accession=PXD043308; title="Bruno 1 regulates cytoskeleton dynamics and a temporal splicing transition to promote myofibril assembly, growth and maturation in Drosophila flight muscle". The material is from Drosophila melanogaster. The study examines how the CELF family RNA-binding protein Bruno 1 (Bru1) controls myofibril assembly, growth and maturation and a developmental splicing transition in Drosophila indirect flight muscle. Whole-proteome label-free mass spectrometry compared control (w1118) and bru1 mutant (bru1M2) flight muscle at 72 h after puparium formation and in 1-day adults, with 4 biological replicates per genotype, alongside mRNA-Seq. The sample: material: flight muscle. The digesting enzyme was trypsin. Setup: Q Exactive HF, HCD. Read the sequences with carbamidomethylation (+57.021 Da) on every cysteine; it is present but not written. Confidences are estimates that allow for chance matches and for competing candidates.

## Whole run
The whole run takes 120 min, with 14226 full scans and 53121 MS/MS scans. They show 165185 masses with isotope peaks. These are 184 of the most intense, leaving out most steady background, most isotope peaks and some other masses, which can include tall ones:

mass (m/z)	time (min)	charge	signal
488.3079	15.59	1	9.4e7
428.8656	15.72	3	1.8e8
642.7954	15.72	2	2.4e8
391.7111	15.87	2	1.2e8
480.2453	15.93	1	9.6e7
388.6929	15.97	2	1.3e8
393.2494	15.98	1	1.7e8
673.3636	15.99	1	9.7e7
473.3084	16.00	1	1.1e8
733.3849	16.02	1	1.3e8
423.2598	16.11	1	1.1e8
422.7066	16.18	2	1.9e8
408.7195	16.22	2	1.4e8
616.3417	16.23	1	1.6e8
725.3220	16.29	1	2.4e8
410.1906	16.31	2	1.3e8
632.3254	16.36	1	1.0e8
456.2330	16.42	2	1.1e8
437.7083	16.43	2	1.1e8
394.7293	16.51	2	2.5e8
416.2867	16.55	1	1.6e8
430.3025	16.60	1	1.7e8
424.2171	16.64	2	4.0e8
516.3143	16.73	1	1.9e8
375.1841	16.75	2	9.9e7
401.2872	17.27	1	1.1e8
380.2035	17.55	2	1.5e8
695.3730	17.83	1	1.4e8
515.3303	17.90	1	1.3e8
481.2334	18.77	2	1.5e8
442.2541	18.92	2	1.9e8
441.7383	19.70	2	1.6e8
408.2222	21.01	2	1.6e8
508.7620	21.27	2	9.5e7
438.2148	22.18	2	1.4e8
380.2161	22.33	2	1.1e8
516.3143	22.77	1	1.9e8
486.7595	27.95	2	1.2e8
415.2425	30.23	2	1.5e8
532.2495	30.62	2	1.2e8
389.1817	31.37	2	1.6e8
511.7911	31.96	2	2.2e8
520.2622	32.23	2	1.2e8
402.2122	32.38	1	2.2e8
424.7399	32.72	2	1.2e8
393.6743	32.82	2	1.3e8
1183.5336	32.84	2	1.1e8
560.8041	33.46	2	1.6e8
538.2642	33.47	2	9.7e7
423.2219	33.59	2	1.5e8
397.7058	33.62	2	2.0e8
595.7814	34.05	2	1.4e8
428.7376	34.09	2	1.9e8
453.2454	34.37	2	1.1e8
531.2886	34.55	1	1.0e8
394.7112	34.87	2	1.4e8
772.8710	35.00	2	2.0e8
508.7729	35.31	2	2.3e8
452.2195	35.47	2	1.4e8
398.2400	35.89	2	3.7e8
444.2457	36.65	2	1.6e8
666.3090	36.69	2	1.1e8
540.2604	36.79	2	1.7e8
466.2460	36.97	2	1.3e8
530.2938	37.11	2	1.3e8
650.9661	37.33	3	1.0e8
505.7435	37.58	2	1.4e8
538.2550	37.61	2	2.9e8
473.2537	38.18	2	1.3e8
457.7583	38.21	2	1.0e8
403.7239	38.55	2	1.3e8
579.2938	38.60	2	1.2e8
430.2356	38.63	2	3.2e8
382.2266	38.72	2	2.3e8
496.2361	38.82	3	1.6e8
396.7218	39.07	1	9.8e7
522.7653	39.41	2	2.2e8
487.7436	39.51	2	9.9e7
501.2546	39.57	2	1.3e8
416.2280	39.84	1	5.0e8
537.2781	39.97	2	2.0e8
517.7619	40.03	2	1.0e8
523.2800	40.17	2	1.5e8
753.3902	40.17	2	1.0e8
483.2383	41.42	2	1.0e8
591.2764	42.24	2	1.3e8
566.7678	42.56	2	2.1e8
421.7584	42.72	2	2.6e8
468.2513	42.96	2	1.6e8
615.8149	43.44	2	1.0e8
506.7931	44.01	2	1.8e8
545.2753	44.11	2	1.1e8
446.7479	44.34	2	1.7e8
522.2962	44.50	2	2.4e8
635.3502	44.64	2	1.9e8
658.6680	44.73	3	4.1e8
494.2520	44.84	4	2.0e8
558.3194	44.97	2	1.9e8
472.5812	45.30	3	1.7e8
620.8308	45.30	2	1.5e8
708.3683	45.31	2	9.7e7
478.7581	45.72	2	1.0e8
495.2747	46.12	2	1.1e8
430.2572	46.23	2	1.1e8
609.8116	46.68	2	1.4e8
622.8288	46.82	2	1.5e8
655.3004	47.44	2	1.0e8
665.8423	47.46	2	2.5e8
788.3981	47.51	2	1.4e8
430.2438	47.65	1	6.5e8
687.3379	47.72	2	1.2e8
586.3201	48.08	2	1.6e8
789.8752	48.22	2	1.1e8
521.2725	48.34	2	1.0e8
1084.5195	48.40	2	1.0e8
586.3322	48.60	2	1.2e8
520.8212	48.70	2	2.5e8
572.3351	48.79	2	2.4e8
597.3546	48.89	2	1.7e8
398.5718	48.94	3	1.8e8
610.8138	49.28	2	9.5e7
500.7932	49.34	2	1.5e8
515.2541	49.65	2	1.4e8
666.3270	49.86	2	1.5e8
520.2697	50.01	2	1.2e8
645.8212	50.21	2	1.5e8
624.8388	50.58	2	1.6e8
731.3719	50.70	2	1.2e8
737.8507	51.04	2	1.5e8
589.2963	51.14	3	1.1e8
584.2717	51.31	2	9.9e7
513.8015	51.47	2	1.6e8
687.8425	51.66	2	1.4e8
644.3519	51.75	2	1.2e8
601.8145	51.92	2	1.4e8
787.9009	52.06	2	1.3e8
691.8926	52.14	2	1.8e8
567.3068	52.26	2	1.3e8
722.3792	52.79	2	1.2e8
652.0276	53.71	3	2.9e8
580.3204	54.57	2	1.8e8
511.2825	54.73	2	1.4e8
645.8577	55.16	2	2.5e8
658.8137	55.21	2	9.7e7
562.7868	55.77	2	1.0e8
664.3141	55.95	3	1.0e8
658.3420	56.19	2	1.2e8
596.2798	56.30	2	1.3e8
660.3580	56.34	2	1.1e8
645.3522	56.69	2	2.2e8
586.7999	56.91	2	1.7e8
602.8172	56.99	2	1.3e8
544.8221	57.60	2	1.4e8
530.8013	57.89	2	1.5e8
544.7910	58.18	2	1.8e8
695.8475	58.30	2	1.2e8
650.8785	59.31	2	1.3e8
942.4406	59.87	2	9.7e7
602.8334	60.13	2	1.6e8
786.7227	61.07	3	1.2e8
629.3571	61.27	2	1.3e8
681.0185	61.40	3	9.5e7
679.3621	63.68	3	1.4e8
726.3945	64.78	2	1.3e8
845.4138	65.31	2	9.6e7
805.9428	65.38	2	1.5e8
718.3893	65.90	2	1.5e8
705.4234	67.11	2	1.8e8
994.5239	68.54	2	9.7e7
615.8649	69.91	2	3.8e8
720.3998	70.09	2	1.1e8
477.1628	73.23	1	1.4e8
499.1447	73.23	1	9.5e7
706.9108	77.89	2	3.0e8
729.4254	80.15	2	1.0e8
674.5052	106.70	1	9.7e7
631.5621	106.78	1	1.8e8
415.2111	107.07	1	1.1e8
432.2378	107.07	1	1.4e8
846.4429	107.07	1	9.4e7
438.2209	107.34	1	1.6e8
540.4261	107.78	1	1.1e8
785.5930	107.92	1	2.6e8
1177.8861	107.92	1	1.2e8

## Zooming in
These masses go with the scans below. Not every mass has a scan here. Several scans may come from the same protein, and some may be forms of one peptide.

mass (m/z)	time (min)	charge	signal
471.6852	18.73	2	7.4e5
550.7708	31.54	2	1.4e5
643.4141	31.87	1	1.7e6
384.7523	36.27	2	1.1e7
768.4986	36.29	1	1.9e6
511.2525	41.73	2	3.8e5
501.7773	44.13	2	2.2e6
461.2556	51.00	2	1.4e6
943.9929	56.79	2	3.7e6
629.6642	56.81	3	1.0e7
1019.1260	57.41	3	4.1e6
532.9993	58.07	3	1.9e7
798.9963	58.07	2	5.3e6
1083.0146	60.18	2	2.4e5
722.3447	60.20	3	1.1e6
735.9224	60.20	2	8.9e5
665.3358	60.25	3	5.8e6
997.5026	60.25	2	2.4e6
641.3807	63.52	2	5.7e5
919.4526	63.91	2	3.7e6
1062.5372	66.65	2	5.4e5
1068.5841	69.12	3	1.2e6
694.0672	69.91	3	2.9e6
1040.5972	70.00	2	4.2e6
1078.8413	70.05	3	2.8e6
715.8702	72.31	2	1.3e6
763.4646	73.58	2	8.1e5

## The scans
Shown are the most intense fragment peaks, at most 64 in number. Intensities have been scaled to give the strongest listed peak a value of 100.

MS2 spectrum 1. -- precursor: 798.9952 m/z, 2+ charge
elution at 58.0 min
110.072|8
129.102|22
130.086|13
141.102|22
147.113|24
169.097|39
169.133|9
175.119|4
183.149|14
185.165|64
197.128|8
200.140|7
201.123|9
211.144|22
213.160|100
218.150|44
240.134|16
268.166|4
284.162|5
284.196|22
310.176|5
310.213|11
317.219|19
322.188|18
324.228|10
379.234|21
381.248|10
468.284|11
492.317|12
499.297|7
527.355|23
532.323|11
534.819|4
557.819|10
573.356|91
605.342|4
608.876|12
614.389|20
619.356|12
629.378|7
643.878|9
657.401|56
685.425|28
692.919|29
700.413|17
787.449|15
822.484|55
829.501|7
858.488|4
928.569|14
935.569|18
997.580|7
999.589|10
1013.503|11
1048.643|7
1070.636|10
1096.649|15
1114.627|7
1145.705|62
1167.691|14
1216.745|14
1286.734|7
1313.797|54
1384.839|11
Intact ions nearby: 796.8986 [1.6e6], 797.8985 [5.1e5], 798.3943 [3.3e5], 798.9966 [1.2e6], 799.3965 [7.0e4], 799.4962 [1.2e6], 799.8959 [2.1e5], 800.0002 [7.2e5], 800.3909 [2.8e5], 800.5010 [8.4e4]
Peak identities: 110.072 imm(H), 129.102 y(1)-H2O, 130.086 y(1)-NH3, 141.102 int AP-CO, 147.113 y(1), 169.097 int AP, 183.149 int PL-CO, 185.165 a(2), 200.140 y(2)-H2O, 201.123 y(2)-NH3, 211.144 int PL, 213.160 b(2), 218.150 y(2), 240.134 int APA, 284.196 b(3), 310.213 int PLV, 317.219 y(3), 322.188 int LHA, 324.228 int PLL, 379.234 int PAPL, 381.248 b(4), 468.284 y(9)²⁺, 492.317 int PAPLL, 527.355 y(5), 532.323 int PLLHA, 573.356 y(11)²⁺, 608.876 y(12)²⁺, 614.389 y(6), 619.356 int PLLHAS, 629.378 int PAPLLH, 657.401 y(13)²⁺, 685.425 y(7), 692.919 y(14)²⁺, 822.484 y(8), 935.569 y(9), 1048.643 y(10), 1070.636 b(11), 1145.705 y(11), 1167.691 b(12), 1216.745 y(12), 1313.797 y(13), 1384.839 y(14)
Leading candidate: VLAPAPLLHASPLVAK
Confidence: secure, 99%

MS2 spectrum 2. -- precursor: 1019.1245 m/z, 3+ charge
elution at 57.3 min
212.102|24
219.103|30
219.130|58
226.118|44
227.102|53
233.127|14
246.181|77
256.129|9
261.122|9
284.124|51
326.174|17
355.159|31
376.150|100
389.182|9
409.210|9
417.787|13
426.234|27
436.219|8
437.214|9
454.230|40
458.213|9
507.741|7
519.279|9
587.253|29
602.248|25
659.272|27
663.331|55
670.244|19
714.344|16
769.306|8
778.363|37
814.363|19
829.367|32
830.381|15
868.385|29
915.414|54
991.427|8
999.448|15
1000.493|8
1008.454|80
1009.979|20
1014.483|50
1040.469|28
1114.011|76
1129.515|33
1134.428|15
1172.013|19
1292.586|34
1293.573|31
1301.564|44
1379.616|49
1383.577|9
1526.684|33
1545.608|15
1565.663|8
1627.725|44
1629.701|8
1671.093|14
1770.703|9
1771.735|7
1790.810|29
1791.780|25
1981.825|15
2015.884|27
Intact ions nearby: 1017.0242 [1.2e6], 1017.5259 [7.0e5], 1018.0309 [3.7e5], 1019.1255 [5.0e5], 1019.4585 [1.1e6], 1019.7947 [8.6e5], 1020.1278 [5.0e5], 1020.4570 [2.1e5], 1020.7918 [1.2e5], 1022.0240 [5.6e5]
Peak identities: 212.102 int PN, 226.118 int PQ, 227.102 int PE, 233.127 int PY-CO, 246.181 y(2), 261.122 int PY, 284.124 int GPE, 355.159 int AGPE, 376.150 int PYD, 389.182 int PQY, 426.234 a(5), 436.219 b(5)-H2O, 437.214 int PNPQ, 454.230 b(5), 458.213 y(9)²⁺, 507.741 y(10)²⁺, 519.279 y(5), 602.248 int PEPYD, 663.331 y(7), 714.344 b(7), 778.363 y(8), 814.363 y(15)²⁺, 829.367 b(8), 915.414 y(9), 999.448 y(18)-H2O²⁺, 1008.454 y(18)²⁺, 1014.483 y(10), 1040.469 b(10), 1114.011 y(20)²⁺, 1129.515 y(11), 1292.586 y(12), 1301.564 y(23)²⁺, 1379.616 y(13), 1526.684 y(14), 1627.725 y(15), 1790.810 y(16), 2015.884 y(18)
Leading candidate: VAGPEPYDPNPQYTFSYDVHDGSTGDVK
Confidence: secure, 99%

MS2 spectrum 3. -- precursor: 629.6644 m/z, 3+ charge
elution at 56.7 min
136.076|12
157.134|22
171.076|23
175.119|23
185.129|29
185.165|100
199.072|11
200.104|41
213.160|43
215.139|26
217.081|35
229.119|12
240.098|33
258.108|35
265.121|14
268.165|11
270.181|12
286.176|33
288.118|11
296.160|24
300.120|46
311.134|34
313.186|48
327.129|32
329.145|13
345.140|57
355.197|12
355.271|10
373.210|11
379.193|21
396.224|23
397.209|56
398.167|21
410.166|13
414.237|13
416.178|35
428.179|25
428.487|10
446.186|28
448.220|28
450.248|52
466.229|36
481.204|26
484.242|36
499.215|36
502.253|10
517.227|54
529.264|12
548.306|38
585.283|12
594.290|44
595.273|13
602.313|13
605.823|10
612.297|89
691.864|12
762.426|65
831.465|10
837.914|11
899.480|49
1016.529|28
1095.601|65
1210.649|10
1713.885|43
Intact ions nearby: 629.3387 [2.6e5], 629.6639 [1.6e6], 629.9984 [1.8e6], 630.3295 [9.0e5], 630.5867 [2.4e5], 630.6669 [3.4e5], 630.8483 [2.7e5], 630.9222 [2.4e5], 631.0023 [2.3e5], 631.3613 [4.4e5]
Peak identities: 136.076 imm(Y), 175.119 y(1), 185.165 a(2), 213.160 b(2), 270.181 int AVV, 288.118 int TAD, 450.248 y(8)²⁺, 548.306 y(10)²⁺, 605.823 y(11)²⁺, 691.864 y(13)²⁺, 762.426 y(7), 837.914 y(15)²⁺, 899.480 y(8), 1095.601 y(10), 1210.649 y(11)
Leading candidate: IVEYTADPVHGFNAVVR
Confidence: probable, 90%

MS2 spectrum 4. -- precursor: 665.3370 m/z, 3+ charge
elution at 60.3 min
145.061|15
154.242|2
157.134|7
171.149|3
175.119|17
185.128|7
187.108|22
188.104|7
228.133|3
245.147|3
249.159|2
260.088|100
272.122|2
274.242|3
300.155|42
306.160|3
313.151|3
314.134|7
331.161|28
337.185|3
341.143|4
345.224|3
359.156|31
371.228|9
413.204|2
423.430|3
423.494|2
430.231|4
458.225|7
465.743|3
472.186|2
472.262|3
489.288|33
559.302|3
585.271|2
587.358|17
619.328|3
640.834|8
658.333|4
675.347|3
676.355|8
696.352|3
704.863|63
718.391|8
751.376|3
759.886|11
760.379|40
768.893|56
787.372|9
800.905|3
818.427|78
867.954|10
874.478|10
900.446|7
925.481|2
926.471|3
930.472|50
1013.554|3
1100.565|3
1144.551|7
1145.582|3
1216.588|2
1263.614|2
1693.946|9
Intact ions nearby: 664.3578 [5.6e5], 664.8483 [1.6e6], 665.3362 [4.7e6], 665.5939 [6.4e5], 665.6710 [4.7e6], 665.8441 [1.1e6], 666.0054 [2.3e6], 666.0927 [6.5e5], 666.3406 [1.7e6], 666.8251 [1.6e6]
Peak identities: 145.061 b(2), 175.119 y(1), 228.133 int VQ, 245.147 y(4)²⁺, 260.088 b(3), 272.122 int GDV, 331.161 a(4), 341.143 b(4)-H2O, 359.156 b(4), 430.231 a(5), 458.225 b(5), 472.262 y(4)-NH3, 489.288 y(4), 559.302 y(10)²⁺, 640.834 y(11)²⁺, 658.333 y(6)-NH3, 675.347 y(6), 676.355 y(12)²⁺, 696.352 y(13)-NH3²⁺, 704.863 y(13)²⁺, 759.886 y(14)-H2O²⁺, 760.379 y(14)-NH3²⁺, 768.893 y(14)²⁺, 787.372 y(7)-NH3, 818.427 y(15)²⁺, 867.954 y(16)²⁺, 900.446 y(8)-NH3, 925.481 y(17)²⁺, 1100.565 y(10)-NH3
Leading candidate: SGDVVQGAYSLIEADGTRR
Confidence: secure, 99%

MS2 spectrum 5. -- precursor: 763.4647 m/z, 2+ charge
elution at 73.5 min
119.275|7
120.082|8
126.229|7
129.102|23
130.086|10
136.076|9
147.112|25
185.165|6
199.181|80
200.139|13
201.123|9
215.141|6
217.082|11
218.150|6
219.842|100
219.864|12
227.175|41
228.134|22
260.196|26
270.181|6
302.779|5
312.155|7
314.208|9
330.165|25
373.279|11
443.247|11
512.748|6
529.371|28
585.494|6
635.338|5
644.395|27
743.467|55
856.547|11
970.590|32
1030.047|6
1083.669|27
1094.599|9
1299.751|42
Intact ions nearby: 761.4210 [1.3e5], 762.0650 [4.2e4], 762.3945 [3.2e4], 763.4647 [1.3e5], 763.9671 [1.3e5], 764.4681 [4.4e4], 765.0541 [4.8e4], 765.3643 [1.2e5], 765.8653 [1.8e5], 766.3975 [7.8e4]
Peak identities: 129.102 y(1)-H2O, 130.086 y(1)-NH3, 147.112 y(1), 199.181 a(2), 200.139 int LN-CO, 201.123 int LS, 217.082 int SE, 227.175 b(2), 228.134 int LN, 260.196 y(2), 270.181 int GVI, 312.155 int LSE-H2O, 314.208 b(3), 330.165 int LSE, 373.279 y(3), 443.247 b(4), 529.371 y(5), 644.395 y(6), 743.467 y(7), 856.547 y(8), 970.590 y(9), 1083.669 y(10), 1299.751 y(12)
Leading candidate: LLSELNIVDGVILK
Confidence: secure, 99%

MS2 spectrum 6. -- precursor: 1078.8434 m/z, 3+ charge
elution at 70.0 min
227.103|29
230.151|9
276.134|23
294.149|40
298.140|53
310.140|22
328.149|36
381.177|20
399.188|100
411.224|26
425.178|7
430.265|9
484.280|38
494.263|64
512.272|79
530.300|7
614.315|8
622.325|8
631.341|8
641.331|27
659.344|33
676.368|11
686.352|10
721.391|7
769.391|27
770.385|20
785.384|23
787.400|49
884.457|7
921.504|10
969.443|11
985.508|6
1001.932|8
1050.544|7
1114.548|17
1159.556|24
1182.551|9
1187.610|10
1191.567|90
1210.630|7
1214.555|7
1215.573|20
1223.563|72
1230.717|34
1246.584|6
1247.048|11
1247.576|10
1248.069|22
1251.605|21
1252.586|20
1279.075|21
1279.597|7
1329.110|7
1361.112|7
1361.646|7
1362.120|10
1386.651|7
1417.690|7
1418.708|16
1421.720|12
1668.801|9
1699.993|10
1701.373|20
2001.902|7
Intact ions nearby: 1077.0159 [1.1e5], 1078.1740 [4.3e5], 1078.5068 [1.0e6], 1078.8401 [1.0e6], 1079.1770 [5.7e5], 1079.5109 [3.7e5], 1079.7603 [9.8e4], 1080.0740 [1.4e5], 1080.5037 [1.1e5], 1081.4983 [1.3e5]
Peak identities: -
Leading candidate: no confident match
Several fragments fit a peptide of similar m/z: TPEALFQPSFLGM[Oxidation]ESCGIHETVYQSIM[Oxidation]K (3+, m/z 1078.17): 294.149 y(2), 328.149 b(3), 399.188 b(4), 494.263 y(4), 512.272 b(5), 622.325 y(5), 659.344 b(6), 785.384 y(6), 787.400 b(7), 884.457 b(8), 985.508 y(8), 1114.548 y(9), 1251.605 y(10)

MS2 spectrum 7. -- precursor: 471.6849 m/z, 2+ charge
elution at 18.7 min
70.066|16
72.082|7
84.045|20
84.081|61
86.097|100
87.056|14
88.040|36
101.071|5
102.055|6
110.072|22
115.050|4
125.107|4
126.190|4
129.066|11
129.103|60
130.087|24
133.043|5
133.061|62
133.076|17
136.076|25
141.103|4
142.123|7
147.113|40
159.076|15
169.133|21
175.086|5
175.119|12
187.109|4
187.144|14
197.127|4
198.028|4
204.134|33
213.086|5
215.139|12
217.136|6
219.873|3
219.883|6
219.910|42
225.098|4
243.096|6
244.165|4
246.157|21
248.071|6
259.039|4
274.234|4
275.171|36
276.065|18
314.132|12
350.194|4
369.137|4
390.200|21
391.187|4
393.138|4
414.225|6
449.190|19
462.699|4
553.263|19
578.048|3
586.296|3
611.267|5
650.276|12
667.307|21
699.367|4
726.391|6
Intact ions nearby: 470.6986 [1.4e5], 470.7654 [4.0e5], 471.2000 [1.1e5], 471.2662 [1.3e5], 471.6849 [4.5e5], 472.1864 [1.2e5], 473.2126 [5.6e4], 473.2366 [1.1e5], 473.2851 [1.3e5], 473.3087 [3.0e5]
Peak identities: 84.081 imm(K-NH3), 87.056 imm(N), 88.040 a(1), 129.103 y(1)-H2O, 130.087 y(1)-NH3, 133.043 imm(C(cam)), 136.076 imm(Y), 147.113 y(1), 187.109 y(2)-NH3, 204.134 y(2), 248.071 a(2), 275.171 y(3), 276.065 b(2), 390.200 y(4), 393.138 int NYD, 553.263 y(5), 650.276 y(6)-NH3, 667.307 y(6)
Leading candidate: DCNYDAGK
Confidence: secure, 99%

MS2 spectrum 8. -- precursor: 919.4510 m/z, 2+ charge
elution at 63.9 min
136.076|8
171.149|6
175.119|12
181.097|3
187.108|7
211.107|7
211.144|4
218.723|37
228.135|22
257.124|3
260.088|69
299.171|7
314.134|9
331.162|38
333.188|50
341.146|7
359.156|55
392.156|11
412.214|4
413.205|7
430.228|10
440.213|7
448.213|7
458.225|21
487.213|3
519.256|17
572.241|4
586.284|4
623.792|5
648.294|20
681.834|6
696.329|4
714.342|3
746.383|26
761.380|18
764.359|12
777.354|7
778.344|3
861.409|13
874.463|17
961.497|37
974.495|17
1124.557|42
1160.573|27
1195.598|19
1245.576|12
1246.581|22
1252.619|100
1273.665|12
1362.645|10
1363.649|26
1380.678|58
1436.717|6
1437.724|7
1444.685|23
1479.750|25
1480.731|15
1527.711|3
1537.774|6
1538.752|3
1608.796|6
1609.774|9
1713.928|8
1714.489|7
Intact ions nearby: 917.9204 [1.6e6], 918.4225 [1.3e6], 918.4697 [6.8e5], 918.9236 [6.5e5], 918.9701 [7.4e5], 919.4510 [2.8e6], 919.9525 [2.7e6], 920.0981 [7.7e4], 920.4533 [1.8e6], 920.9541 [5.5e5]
Relative to scan 4, the neutral mass is about 156.10 Da lighter. Recurring here: scan 4's b(3), b(4), b(5) and y(1). Shifted by that mass: scan 4's y(4) to 333.188 (y(3) here), y(6) to 519.256 (y(5) here).
Peak identities: 136.076 imm(Y), 175.119 y(1), 257.124 int QGA, 260.088 b(3), 331.162 a(4), 333.188 y(3), 341.146 b(4)-H2O, 359.156 b(4), 430.228 a(5), 440.213 b(5)-H2O, 448.213 y(4), 458.225 b(5), 519.256 y(5), 586.284 b(6), 648.294 y(6), 681.834 y(13)-H2O²⁺, 696.329 b(8)-H2O, 714.342 b(8), 761.380 y(7), 874.463 y(8), 961.497 y(9), 1124.557 y(10), 1195.598 y(11), 1252.619 y(12), 1363.649 y(13)-NH3, 1380.678 y(13), 1479.750 y(14)
Leading candidate: SGDVVQGAYSLIEADGTR
Confidence: secure, 99%
Probable co-eluting peptide: VQATYLWIDGTGENIR (2+, m/z 918.47): 228.135 b(2), 299.171 b(3), 746.383 y(7), 861.409 y(8), 974.495 y(9), 1160.573 y(10), 1436.717 y(12), 1537.774 y(13), 1608.796 y(14)

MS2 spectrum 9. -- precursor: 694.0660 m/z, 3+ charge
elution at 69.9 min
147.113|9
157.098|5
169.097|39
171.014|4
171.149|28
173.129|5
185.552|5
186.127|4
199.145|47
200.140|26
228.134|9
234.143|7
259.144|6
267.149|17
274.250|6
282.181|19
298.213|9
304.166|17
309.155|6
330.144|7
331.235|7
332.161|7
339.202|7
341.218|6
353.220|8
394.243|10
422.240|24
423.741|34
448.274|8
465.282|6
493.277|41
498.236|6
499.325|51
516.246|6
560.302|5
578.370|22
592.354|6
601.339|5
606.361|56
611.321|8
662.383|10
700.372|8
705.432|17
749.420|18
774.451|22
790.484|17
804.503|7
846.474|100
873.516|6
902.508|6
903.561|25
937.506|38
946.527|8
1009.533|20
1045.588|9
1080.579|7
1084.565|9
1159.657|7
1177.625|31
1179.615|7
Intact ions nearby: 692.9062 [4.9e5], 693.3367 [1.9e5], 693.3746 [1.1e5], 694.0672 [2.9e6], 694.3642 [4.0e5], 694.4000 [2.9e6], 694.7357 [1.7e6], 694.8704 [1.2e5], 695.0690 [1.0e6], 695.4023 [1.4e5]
Peak identities: 147.113 y(1), 169.097 int PA, 171.149 a(2), 199.145 b(2), 200.140 y(2)-H2O, 282.181 int ALP, 298.213 b(3), 309.155 int PGPG, 331.235 y(3), 332.161 int PAY, 339.202 int PGLA, 353.220 int VVPG, 422.240 int PGPGL, 423.741 y(8)²⁺, 493.277 int PGPGLA, 499.325 y(5), 516.246 int PAYPS, 578.370 a(7), 606.361 b(7), 662.383 y(6), 749.420 y(7), 790.484 b(9), 846.474 y(8), 903.561 b(10), 1009.533 y(9), 1080.579 y(10), 1177.625 y(11)
Leading candidate: VVVPGPGLALPAYPSYPALAK
Confidence: secure, 99%

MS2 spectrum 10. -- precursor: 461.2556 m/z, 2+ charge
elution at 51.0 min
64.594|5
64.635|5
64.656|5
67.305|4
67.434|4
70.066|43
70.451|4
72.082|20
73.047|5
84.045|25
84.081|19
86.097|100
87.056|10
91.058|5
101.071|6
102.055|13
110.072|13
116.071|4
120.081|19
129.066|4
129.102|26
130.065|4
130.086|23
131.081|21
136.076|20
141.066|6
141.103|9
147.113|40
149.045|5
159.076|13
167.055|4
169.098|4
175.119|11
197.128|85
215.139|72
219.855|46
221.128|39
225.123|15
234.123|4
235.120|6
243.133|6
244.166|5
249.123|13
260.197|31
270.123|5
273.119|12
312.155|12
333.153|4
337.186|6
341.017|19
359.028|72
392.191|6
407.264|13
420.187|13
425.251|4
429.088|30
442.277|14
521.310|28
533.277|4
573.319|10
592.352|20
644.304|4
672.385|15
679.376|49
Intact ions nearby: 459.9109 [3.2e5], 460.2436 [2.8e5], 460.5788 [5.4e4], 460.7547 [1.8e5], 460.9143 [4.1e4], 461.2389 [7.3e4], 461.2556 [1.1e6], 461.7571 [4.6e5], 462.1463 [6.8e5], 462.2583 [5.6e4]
Peak identities: 84.045 imm(E-H2O), 84.081 imm(K-NH3), 86.097 imm(L/I), 87.056 imm(N), 102.055 a(1), 120.081 imm(F), 129.102 y(1)-H2O, 130.086 y(1)-NH3, 147.113 y(1), 215.139 a(2), 225.123 b(2)-H2O, 243.133 b(2), 260.197 y(2), 273.119 int SAN, 312.155 b(3)-H2O, 333.153 int ANF, 407.264 y(3), 420.187 int SANF, 521.310 y(4), 592.352 y(5), 644.304 b(6)-H2O, 679.376 y(6)
Leading candidate: ELSANFLK
Confidence: secure, 99%

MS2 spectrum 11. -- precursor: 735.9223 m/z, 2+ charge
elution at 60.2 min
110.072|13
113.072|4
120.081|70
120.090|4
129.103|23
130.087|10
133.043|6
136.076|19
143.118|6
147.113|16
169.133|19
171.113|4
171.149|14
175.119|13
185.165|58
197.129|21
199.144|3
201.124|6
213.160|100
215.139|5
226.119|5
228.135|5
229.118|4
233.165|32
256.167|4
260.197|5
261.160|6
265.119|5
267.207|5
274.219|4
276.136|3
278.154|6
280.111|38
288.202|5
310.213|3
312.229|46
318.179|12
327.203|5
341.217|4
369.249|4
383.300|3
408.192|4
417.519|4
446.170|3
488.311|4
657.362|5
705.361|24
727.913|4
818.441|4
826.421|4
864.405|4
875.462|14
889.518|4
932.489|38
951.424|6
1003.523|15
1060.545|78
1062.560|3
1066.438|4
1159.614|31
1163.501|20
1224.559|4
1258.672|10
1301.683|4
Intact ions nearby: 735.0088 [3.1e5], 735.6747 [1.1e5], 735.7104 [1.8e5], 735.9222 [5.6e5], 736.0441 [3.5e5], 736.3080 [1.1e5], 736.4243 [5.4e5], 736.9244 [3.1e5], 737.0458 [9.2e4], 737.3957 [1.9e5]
Peak identities: 129.103 y(1)-H2O, 130.087 y(1)-NH3, 133.043 imm(C(cam)), 143.118 int GI-CO, 147.113 y(1), 171.113 int GI, 171.149 int VV-CO, 185.165 a(2), 199.144 int VV, 201.124 int EV-CO, 213.160 b(2), 228.135 int VGA, 229.118 int EV, 256.167 int VVG, 260.197 y(2), 312.229 b(3), 327.203 int VVGA, 369.249 int LVVG, 446.170 int GCEV, 488.311 y(4), 705.361 y(6), 818.441 y(7), 875.462 y(8), 932.489 y(9), 1003.523 y(10), 1060.545 y(11), 1159.614 y(12), 1258.672 y(13)
Leading candidate: VLVVGAGGIGCEVLK
Confidence: secure, 99%

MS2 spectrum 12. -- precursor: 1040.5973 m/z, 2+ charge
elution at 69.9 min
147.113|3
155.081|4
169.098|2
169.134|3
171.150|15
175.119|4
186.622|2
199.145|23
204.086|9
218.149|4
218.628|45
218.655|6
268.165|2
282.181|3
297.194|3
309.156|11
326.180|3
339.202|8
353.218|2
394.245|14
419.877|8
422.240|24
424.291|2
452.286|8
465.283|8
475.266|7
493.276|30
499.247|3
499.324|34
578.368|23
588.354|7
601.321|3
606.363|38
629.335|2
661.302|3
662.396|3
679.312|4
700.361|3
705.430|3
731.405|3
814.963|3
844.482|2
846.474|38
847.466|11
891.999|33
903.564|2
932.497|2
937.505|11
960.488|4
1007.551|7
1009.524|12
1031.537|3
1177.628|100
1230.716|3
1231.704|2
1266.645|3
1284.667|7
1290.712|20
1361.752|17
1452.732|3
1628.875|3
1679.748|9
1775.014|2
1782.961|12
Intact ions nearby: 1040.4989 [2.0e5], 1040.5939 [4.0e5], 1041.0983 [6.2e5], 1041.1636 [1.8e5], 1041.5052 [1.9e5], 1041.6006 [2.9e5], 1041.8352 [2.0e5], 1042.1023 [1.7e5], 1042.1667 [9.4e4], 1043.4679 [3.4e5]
Same neutral mass as scan 9, at another charge and at about the same time. The peaks in common include scan 9's b(7), b(10), y(1), y(5), y(6), y(8), y(9) and y(11).
Peak identities: 147.113 y(1), 155.081 int PG, 169.098 int PA, 171.150 a(2), 199.145 b(2), 218.149 y(2), 268.165 int PGL, 282.181 int ALP, 309.156 int PGPG, 339.202 int PGLA, 353.218 int VVPG, 422.240 int PGPGL, 424.291 a(5), 452.286 b(5), 493.276 int PGPGLA, 499.324 y(5), 578.368 a(7), 588.354 b(7)-H2O, 606.363 b(7), 629.335 int PSYPAL, 662.396 y(6), 679.312 int PAYPSY, 731.405 y(7)-H2O, 814.963 y(16)²⁺, 846.474 y(8), 891.999 y(18)²⁺, 903.564 b(10), 1009.524 y(9), 1177.628 y(11), 1290.712 y(12), 1361.752 y(13), 1628.875 y(16), 1782.961 y(18)
Leading candidate: VVVPGPGLALPAYPSYPALAK
Confidence: secure, 99%

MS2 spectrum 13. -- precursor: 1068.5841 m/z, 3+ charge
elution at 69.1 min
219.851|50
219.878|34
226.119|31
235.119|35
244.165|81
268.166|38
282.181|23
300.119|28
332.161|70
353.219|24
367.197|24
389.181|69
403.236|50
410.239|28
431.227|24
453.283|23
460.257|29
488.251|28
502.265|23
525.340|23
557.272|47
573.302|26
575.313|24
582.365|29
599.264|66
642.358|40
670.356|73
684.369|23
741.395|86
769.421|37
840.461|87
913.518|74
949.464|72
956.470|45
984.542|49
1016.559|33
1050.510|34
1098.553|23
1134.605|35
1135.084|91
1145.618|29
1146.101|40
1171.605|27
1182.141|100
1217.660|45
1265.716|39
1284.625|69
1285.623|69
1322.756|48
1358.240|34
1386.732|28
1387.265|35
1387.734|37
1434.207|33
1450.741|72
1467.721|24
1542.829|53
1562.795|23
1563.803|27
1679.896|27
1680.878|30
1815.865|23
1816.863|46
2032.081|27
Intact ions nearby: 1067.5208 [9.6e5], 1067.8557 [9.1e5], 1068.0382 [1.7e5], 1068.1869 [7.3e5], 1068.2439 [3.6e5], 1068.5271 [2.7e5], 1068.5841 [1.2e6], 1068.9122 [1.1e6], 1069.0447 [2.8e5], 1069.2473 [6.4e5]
Peak identities: 226.119 int GPA, 244.165 y(2), 268.166 b(3), 282.181 int PAL, 332.161 int PAY, 353.219 int PALA, 389.181 int PAYG, 403.236 a(4), 431.227 b(4), 460.257 a(5), 488.251 b(5), 525.340 y(5), 557.272 int PAYGPA, 582.365 y(6), 769.421 b(8), 840.461 b(9), 913.518 y(9), 984.542 y(10), 1016.559 y(21)²⁺, 1145.618 b(24)²⁺, 1171.605 b(12), 1182.141 y(24)²⁺, 1217.660 y(25)²⁺, 1265.716 y(13), 1322.756 y(14), 1358.240 y(28)²⁺, 1386.732 y(29)²⁺, 1542.829 y(16), 1679.896 y(17), 2032.081 y(21)
Leading candidate: VPAYGPALAPAYPALAHGYGPALAPAYGPALPK with an M+1 precursor
Confidence: probable, 90%

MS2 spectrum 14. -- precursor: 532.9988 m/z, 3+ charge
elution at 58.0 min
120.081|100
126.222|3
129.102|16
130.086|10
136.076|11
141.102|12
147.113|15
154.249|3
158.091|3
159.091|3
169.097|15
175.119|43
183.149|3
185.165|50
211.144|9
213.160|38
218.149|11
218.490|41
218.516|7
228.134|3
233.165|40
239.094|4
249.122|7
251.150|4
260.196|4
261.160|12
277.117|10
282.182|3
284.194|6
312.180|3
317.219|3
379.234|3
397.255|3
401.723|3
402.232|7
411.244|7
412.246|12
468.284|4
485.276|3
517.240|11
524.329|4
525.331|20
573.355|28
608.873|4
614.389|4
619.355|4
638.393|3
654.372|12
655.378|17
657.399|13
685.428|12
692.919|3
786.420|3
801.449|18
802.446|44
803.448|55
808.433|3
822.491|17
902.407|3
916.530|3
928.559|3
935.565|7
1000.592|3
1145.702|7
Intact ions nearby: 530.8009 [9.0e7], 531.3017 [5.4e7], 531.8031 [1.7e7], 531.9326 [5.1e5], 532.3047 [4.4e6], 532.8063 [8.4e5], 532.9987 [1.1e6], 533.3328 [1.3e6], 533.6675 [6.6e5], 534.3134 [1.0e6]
Same neutral mass as scan 1, in a different charge state and at about the same time. Shared peaks include scan 1's y(8), y(9), y(9)²⁺, y(11), y(11)²⁺, y(12)²⁺, y(13)²⁺ and y(14)²⁺.
Peak identities: 129.102 y(1)-H2O, 130.086 y(1)-NH3, 147.113 y(1), 185.165 a(2), 213.160 b(2), 218.149 y(2), 282.182 int LAP, 284.194 b(3), 317.219 y(3), 379.234 int PAPL, 468.284 y(9)²⁺, 573.355 y(11)²⁺, 608.873 y(12)²⁺, 614.389 y(6), 619.355 int PLLHAS, 657.399 y(13)²⁺, 685.428 y(7), 692.919 y(14)²⁺, 822.491 y(8), 935.565 y(9), 1145.702 y(11)
Leading candidate: VLAPAPLLHASPLVAK
Confidence: secure, 99%

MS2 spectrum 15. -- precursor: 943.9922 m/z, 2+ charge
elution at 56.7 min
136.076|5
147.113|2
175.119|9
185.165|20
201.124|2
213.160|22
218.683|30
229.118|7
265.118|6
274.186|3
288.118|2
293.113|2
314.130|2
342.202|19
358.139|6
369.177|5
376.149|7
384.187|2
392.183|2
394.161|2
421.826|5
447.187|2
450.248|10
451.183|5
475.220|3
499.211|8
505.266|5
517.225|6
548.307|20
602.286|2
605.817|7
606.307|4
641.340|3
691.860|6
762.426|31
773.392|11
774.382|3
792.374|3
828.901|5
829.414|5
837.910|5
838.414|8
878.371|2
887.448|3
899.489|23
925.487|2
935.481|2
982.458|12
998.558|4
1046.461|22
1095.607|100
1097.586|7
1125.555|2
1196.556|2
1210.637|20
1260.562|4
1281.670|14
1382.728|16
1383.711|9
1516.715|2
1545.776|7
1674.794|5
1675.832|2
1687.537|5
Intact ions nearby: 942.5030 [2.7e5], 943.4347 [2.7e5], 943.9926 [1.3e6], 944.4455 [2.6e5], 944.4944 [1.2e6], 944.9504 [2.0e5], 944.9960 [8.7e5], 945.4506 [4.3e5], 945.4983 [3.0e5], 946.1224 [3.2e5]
Same neutral mass as scan 3, in a different charge state and at about the same time. Recurring here: that scan's y(8), y(8)²⁺, y(10), y(10)²⁺, y(11), y(11)²⁺, y(13)²⁺ and y(15)²⁺.
Peak identities: 136.076 imm(Y), 175.119 y(1), 185.165 a(2), 201.124 int VE-CO, 213.160 b(2), 229.118 int VE, 265.118 int YT, 274.186 y(2), 288.118 int TAD, 293.113 int EY, 342.202 b(3), 376.149 int EYT-H2O, 392.183 int VEY, 394.161 int EYT, 450.248 y(8)²⁺, 451.183 int YTAD, 505.266 b(4), 548.307 y(10)²⁺, 605.817 y(11)²⁺, 606.307 b(5), 641.340 y(12)²⁺, 691.860 y(13)²⁺, 762.426 y(7), 773.392 y(14)²⁺, 792.374 b(7), 828.901 y(15)-H2O²⁺, 829.414 y(15)-NH3²⁺, 837.910 y(15)²⁺, 838.414 y(15)²⁺ isotope, 887.448 y(16)²⁺, 899.489 y(8), 935.481 prec-NH3²⁺, 998.558 y(9), 1095.607 y(10), 1125.555 b(10), 1210.637 y(11), 1281.670 y(12), 1382.728 y(13), 1545.776 y(14), 1674.794 y(15)
Leading candidate: IVEYTADPVHGFNAVVR
Confidence: secure, 99%

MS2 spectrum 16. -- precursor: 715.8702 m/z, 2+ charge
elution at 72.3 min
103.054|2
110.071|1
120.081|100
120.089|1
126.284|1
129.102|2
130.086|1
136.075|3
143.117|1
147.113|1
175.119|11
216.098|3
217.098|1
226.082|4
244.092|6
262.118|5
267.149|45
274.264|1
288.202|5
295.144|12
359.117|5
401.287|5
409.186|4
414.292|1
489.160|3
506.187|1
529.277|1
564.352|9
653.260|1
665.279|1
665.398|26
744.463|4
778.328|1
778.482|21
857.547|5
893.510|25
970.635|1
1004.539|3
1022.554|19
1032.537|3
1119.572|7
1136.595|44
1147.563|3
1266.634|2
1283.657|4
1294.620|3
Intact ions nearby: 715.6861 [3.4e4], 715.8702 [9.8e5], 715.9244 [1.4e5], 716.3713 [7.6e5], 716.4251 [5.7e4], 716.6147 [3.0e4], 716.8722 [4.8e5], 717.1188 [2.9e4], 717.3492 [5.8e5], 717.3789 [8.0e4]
Peak identities: 120.081 imm(F), 136.075 imm(Y), 175.119 y(1), 216.098 int NE-CO, 226.082 int NE-H2O, 244.092 int NE, 262.118 int FN, 267.149 a(2), 288.202 y(2), 295.144 b(2), 359.117 int NED, 401.287 y(3), 409.186 b(3), 506.187 int FNED, 564.352 y(4), 653.260 b(5), 665.398 y(5), 778.482 y(6), 893.510 y(7), 1004.539 y(8)-H2O, 1022.554 y(8), 1119.572 y(9)-NH3, 1136.595 y(9), 1266.634 y(10)-NH3, 1283.657 y(10)
Leading candidate: FFNEDITYLLR
Confidence: secure, 99%

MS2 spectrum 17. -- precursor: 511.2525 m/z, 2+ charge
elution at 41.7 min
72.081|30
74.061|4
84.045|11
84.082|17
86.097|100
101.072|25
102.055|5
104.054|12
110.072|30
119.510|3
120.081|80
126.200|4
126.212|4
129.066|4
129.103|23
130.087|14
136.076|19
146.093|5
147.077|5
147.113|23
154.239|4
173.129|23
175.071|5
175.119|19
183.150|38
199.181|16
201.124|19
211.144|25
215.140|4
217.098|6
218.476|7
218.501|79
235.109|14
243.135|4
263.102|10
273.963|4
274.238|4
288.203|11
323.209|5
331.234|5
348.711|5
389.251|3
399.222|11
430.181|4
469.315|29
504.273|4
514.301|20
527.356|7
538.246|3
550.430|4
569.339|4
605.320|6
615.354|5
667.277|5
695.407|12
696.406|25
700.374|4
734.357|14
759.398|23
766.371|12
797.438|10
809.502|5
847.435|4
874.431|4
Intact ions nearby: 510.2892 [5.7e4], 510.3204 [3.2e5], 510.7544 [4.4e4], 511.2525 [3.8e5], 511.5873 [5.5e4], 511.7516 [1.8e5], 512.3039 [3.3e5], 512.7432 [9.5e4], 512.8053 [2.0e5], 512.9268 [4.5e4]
Peak identities: 74.061 imm(T), 84.045 imm(E-H2O), 86.097 imm(L/I), 102.055 imm(E), 120.081 imm(F), 175.119 y(1), 235.109 a(2), 263.102 b(2), 288.203 y(2), 514.301 y(4), 615.354 y(5), 759.398 y(7), 874.431 y(8)
Leading candidate: FDGSTPELR
Confidence: secure, 99%

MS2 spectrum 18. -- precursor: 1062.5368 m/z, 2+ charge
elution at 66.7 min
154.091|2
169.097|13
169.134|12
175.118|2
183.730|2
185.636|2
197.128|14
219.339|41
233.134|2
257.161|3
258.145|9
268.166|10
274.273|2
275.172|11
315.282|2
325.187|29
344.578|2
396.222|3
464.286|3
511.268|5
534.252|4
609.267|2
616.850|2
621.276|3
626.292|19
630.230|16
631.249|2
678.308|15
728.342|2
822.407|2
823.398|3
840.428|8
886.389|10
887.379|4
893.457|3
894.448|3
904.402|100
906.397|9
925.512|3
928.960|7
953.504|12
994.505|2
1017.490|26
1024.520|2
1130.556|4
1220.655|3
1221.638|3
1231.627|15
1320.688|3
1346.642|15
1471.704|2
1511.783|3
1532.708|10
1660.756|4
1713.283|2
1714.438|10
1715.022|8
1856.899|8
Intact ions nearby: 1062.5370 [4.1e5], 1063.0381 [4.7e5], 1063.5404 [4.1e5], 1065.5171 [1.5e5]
Peak identities: 169.097 b(2), 169.134 int PV-CO, 197.128 int PV, 257.161 y(2)-H2O, 258.145 y(2)-NH3, 268.166 b(3), 275.172 y(2), 325.187 int PVQ, 464.286 b(5), 511.268 int PVQW, 534.252 y(5), 621.276 y(6), 626.292 int PVQWD, 678.308 y(7), 886.389 y(9)-H2O, 887.379 y(9)-NH3, 893.457 b(8), 904.402 y(9), 928.960 y(17)²⁺, 994.505 b(9), 1017.490 y(10), 1130.556 y(11), 1220.655 b(11), 1231.627 y(12), 1346.642 y(13), 1532.708 y(14), 1660.756 y(15), 1856.899 y(17)
Leading candidate: APVPVQWDTLLPEGSSGDQK
Confidence: secure, 99%

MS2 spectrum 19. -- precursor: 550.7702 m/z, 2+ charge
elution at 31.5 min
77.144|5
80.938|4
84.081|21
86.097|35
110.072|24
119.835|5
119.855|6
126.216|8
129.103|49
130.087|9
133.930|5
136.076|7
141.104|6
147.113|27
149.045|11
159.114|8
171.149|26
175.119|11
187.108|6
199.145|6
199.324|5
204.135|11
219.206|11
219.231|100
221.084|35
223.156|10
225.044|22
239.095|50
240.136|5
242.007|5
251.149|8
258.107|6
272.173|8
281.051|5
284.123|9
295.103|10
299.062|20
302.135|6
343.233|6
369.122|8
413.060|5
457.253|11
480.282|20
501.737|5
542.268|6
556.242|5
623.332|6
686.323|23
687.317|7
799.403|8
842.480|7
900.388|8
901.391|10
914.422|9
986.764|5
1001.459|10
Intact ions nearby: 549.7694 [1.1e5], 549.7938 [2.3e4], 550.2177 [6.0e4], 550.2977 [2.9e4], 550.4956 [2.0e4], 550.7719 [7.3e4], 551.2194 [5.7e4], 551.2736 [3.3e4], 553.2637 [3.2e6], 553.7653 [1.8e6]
Peak identities: 86.097 imm(L/I), 159.114 a(2), 175.119 y(1), 187.108 b(2), 272.173 y(2), 284.123 b(3)-H2O, 302.135 b(3), 457.253 y(4), 542.268 prec-NH3²⁺, 686.323 y(6), 799.403 y(7), 914.422 y(8), 1001.459 y(9)
Leading candidate: VSDINDNAPR
Confidence: secure, 99%

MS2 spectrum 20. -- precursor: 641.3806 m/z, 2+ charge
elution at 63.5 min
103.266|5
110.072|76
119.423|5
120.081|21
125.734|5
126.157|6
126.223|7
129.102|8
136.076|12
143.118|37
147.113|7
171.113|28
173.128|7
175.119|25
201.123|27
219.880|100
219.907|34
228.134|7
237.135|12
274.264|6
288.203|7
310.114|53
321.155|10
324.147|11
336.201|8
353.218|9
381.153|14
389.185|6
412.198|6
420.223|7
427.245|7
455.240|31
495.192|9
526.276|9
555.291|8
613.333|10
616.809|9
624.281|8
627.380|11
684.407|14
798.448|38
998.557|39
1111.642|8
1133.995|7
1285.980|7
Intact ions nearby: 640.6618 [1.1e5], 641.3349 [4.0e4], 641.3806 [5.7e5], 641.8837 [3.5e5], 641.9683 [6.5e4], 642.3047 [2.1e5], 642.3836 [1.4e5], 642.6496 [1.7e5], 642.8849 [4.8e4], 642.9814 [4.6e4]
Peak identities: 143.118 a(2), 171.113 b(2), 175.119 y(1), 288.203 y(2), 353.218 b(4)-H2O, 627.380 y(5), 684.407 y(6), 798.448 y(7), 998.557 y(9), 1111.642 y(10)
Leading candidate: AVLSLNGPLELR
Confidence: secure, 99%

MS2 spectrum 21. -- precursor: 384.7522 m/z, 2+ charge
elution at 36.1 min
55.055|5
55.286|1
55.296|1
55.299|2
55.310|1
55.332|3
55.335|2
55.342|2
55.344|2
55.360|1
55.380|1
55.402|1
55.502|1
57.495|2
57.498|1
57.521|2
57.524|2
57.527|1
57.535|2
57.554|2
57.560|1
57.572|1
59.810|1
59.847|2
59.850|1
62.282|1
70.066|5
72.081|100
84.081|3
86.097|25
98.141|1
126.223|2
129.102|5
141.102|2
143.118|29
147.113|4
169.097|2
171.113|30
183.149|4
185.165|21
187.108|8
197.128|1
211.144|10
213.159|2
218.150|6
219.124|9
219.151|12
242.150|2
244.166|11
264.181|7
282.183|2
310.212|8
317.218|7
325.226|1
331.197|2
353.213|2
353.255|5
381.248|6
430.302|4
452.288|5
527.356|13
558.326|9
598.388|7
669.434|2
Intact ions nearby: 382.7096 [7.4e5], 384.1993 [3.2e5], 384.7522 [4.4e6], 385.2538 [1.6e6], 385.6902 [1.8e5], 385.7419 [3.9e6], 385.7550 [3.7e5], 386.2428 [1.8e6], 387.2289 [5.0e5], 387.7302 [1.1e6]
Peak identities: 70.066 imm(P), 72.081 imm(V), 84.081 imm(K-NH3), 86.097 imm(L/I), 129.102 y(1)-H2O, 141.102 int AP-CO, 143.118 a(2), 147.113 y(1), 169.097 int AP, 171.113 b(2), 183.149 int PL-CO, 185.165 int LV-CO, 211.144 int PL, 213.159 int LV, 218.150 y(2), 242.150 b(3), 264.181 y(5)²⁺, 282.183 int APL, 310.212 int PLV, 317.218 y(3), 381.248 int APLV, 430.302 y(4), 452.288 b(5), 527.356 y(5), 598.388 y(6), 669.434 y(7)
Leading candidate: VAAPLVAK
Confidence: secure, 99%

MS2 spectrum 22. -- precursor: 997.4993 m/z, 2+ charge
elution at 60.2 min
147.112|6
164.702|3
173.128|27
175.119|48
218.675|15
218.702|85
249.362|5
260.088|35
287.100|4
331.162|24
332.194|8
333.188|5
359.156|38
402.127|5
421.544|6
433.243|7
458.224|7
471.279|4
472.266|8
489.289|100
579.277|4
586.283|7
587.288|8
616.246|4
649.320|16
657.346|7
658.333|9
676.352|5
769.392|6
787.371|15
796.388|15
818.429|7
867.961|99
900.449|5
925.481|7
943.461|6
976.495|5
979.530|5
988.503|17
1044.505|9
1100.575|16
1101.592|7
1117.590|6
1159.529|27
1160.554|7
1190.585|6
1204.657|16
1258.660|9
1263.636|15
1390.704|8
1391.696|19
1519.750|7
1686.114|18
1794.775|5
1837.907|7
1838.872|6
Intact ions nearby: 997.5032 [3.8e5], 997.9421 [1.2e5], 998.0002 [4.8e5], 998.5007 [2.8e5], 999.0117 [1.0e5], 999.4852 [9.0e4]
The same neutral mass as scan 4, in a different charge state and at about the same time. Recurring here: that scan's b(4), b(5), y(1), y(4), y(12)²⁺, y(15)²⁺, y(16)²⁺ and y(17)²⁺.
Peak identities: 175.119 y(1), 260.088 b(3), 331.162 a(4), 359.156 b(4), 458.224 b(5), 471.279 y(4)-H2O, 472.266 y(4)-NH3, 489.289 y(4), 586.283 b(6), 587.288 y(5)-NH3, 657.346 y(6)-H2O, 658.333 y(6)-NH3, 676.352 y(12)²⁺, 787.371 y(7)-NH3, 818.429 y(15)²⁺, 867.961 y(16)²⁺, 900.449 y(8)-NH3, 925.481 y(17)²⁺, 988.503 prec-H2O²⁺, 1100.575 y(10)-NH3, 1117.590 y(10), 1263.636 y(11)-NH3, 1391.696 y(13)-NH3, 1519.750 y(14)-NH3
Leading candidate: SGDVVQGAYSLIEADGTRR
Confidence: secure, 99%

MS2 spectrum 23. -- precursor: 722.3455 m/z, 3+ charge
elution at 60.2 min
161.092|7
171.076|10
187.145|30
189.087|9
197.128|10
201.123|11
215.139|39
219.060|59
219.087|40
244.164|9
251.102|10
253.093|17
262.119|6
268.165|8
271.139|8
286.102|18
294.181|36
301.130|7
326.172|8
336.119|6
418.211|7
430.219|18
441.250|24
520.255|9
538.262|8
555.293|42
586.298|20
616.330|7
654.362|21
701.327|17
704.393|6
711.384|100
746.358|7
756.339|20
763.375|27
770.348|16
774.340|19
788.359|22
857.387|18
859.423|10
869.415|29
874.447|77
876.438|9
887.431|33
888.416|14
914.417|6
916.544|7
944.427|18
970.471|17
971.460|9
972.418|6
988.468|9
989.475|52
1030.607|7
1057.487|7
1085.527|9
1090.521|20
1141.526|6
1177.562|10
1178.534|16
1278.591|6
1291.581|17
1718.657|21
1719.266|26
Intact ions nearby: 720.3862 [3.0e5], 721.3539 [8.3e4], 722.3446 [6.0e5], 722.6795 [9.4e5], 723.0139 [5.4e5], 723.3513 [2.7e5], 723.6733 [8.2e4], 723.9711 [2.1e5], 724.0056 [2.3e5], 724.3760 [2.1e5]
Peak identities: 161.092 int TS-CO, 171.076 int TS-H2O, 187.145 a(2), 189.087 int TS, 197.128 b(2)-H2O, 201.123 int VT, 215.139 b(2), 253.093 int HD, 262.119 int NF, 268.165 b(3)-H2O, 271.139 int GVN, 294.181 y(2), 301.130 int YH, 336.119 int DYG, 418.211 int GVNF, 441.250 y(3), 538.262 b(10)²⁺, 555.293 y(4), 586.298 b(5), 654.362 y(5), 701.327 b(6), 711.384 y(6), 756.339 b(14)²⁺, 770.348 b(7)-H2O, 788.359 b(7), 869.415 b(8)-H2O, 874.447 y(7), 887.431 b(8), 970.471 b(9)-H2O, 971.460 y(8)-H2O, 988.468 b(9), 989.475 y(8), 1057.487 b(10)-H2O, 1090.521 y(9), 1177.562 y(10), 1278.591 y(11), 1291.581 b(12)
Leading candidate: ITAYHDSVTSTDYGVNFFK
Confidence: secure, 99%

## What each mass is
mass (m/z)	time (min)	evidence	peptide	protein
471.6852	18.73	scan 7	DCNYDAGK	Uba2
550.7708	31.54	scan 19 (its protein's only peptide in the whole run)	VSDINDNAPR	Cad99C (rests on one peptide)
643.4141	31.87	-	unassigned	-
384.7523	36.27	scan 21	VAAPLVAK	Cpr64Aa
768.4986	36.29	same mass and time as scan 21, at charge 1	VAAPLVAK	Cpr64Aa
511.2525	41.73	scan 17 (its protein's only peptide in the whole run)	FDGSTPELR	LD12611p (Q86B83) (rests on one peptide)
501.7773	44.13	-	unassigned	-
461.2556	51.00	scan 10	ELSANFLK	Uba2
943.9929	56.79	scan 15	IVEYTADPVHGFNAVVR	Cpr64Aa
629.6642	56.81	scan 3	IVEYTADPVHGFNAVVR	Cpr64Aa
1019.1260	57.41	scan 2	VAGPEPYDPNPQYTFSYDVHDGSTGDVK	Cpr64Aa
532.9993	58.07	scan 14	VLAPAPLLHASPLVAK	Cpr64Aa
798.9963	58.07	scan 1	VLAPAPLLHASPLVAK	Cpr64Aa
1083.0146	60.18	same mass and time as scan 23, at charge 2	ITAYHDSVTSTDYGVNFFK	Uba2
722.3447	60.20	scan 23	ITAYHDSVTSTDYGVNFFK	Uba2
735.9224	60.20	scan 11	VLVVGAGGIGCEVLK	Uba2
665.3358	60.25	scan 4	SGDVVQGAYSLIEADGTRR	Cpr64Aa
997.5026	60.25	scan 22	SGDVVQGAYSLIEADGTRR	Cpr64Aa
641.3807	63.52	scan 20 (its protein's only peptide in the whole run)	AVLSLNGPLELR	VhaAC45RP (rests on one peptide)
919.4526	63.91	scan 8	SGDVVQGAYSLIEADGTR	Cpr64Aa
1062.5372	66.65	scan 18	APVPVQWDTLLPEGSSGDQK	Uba2
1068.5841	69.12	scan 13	VPAYGPALAPAYPALAHGYGPALAPAYGPALPK with an M+1 precursor	Cpr64Aa
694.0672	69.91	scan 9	VVVPGPGLALPAYPSYPALAK	Cpr64Aa
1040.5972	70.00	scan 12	VVVPGPGLALPAYPSYPALAK	Cpr64Aa
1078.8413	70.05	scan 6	unassigned	-
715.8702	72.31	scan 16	FFNEDITYLLR	Uba2
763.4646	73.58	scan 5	LLSELNIVDGVILK	Uba2

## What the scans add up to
- Scans 1, 2, 3, 4, 8, 9, 12, 13, 14, 15, 21 and 22: 8 peptides of Cuticular protein 64Aa (Cpr64Aa, Q9VZG2). These scans cover residues 19-75, 82-117 and 132-180 of its 192 residues.
- Scans 5, 7, 10, 11, 16, 18 and 23: 7 peptides of SUMO-activating enzyme subunit (Uba2, Q9VSD9). These scans cover residues 22-36, 91-109, 266-273, 278-288, 298-317, 342-349 and 519-532 of its 700 residues.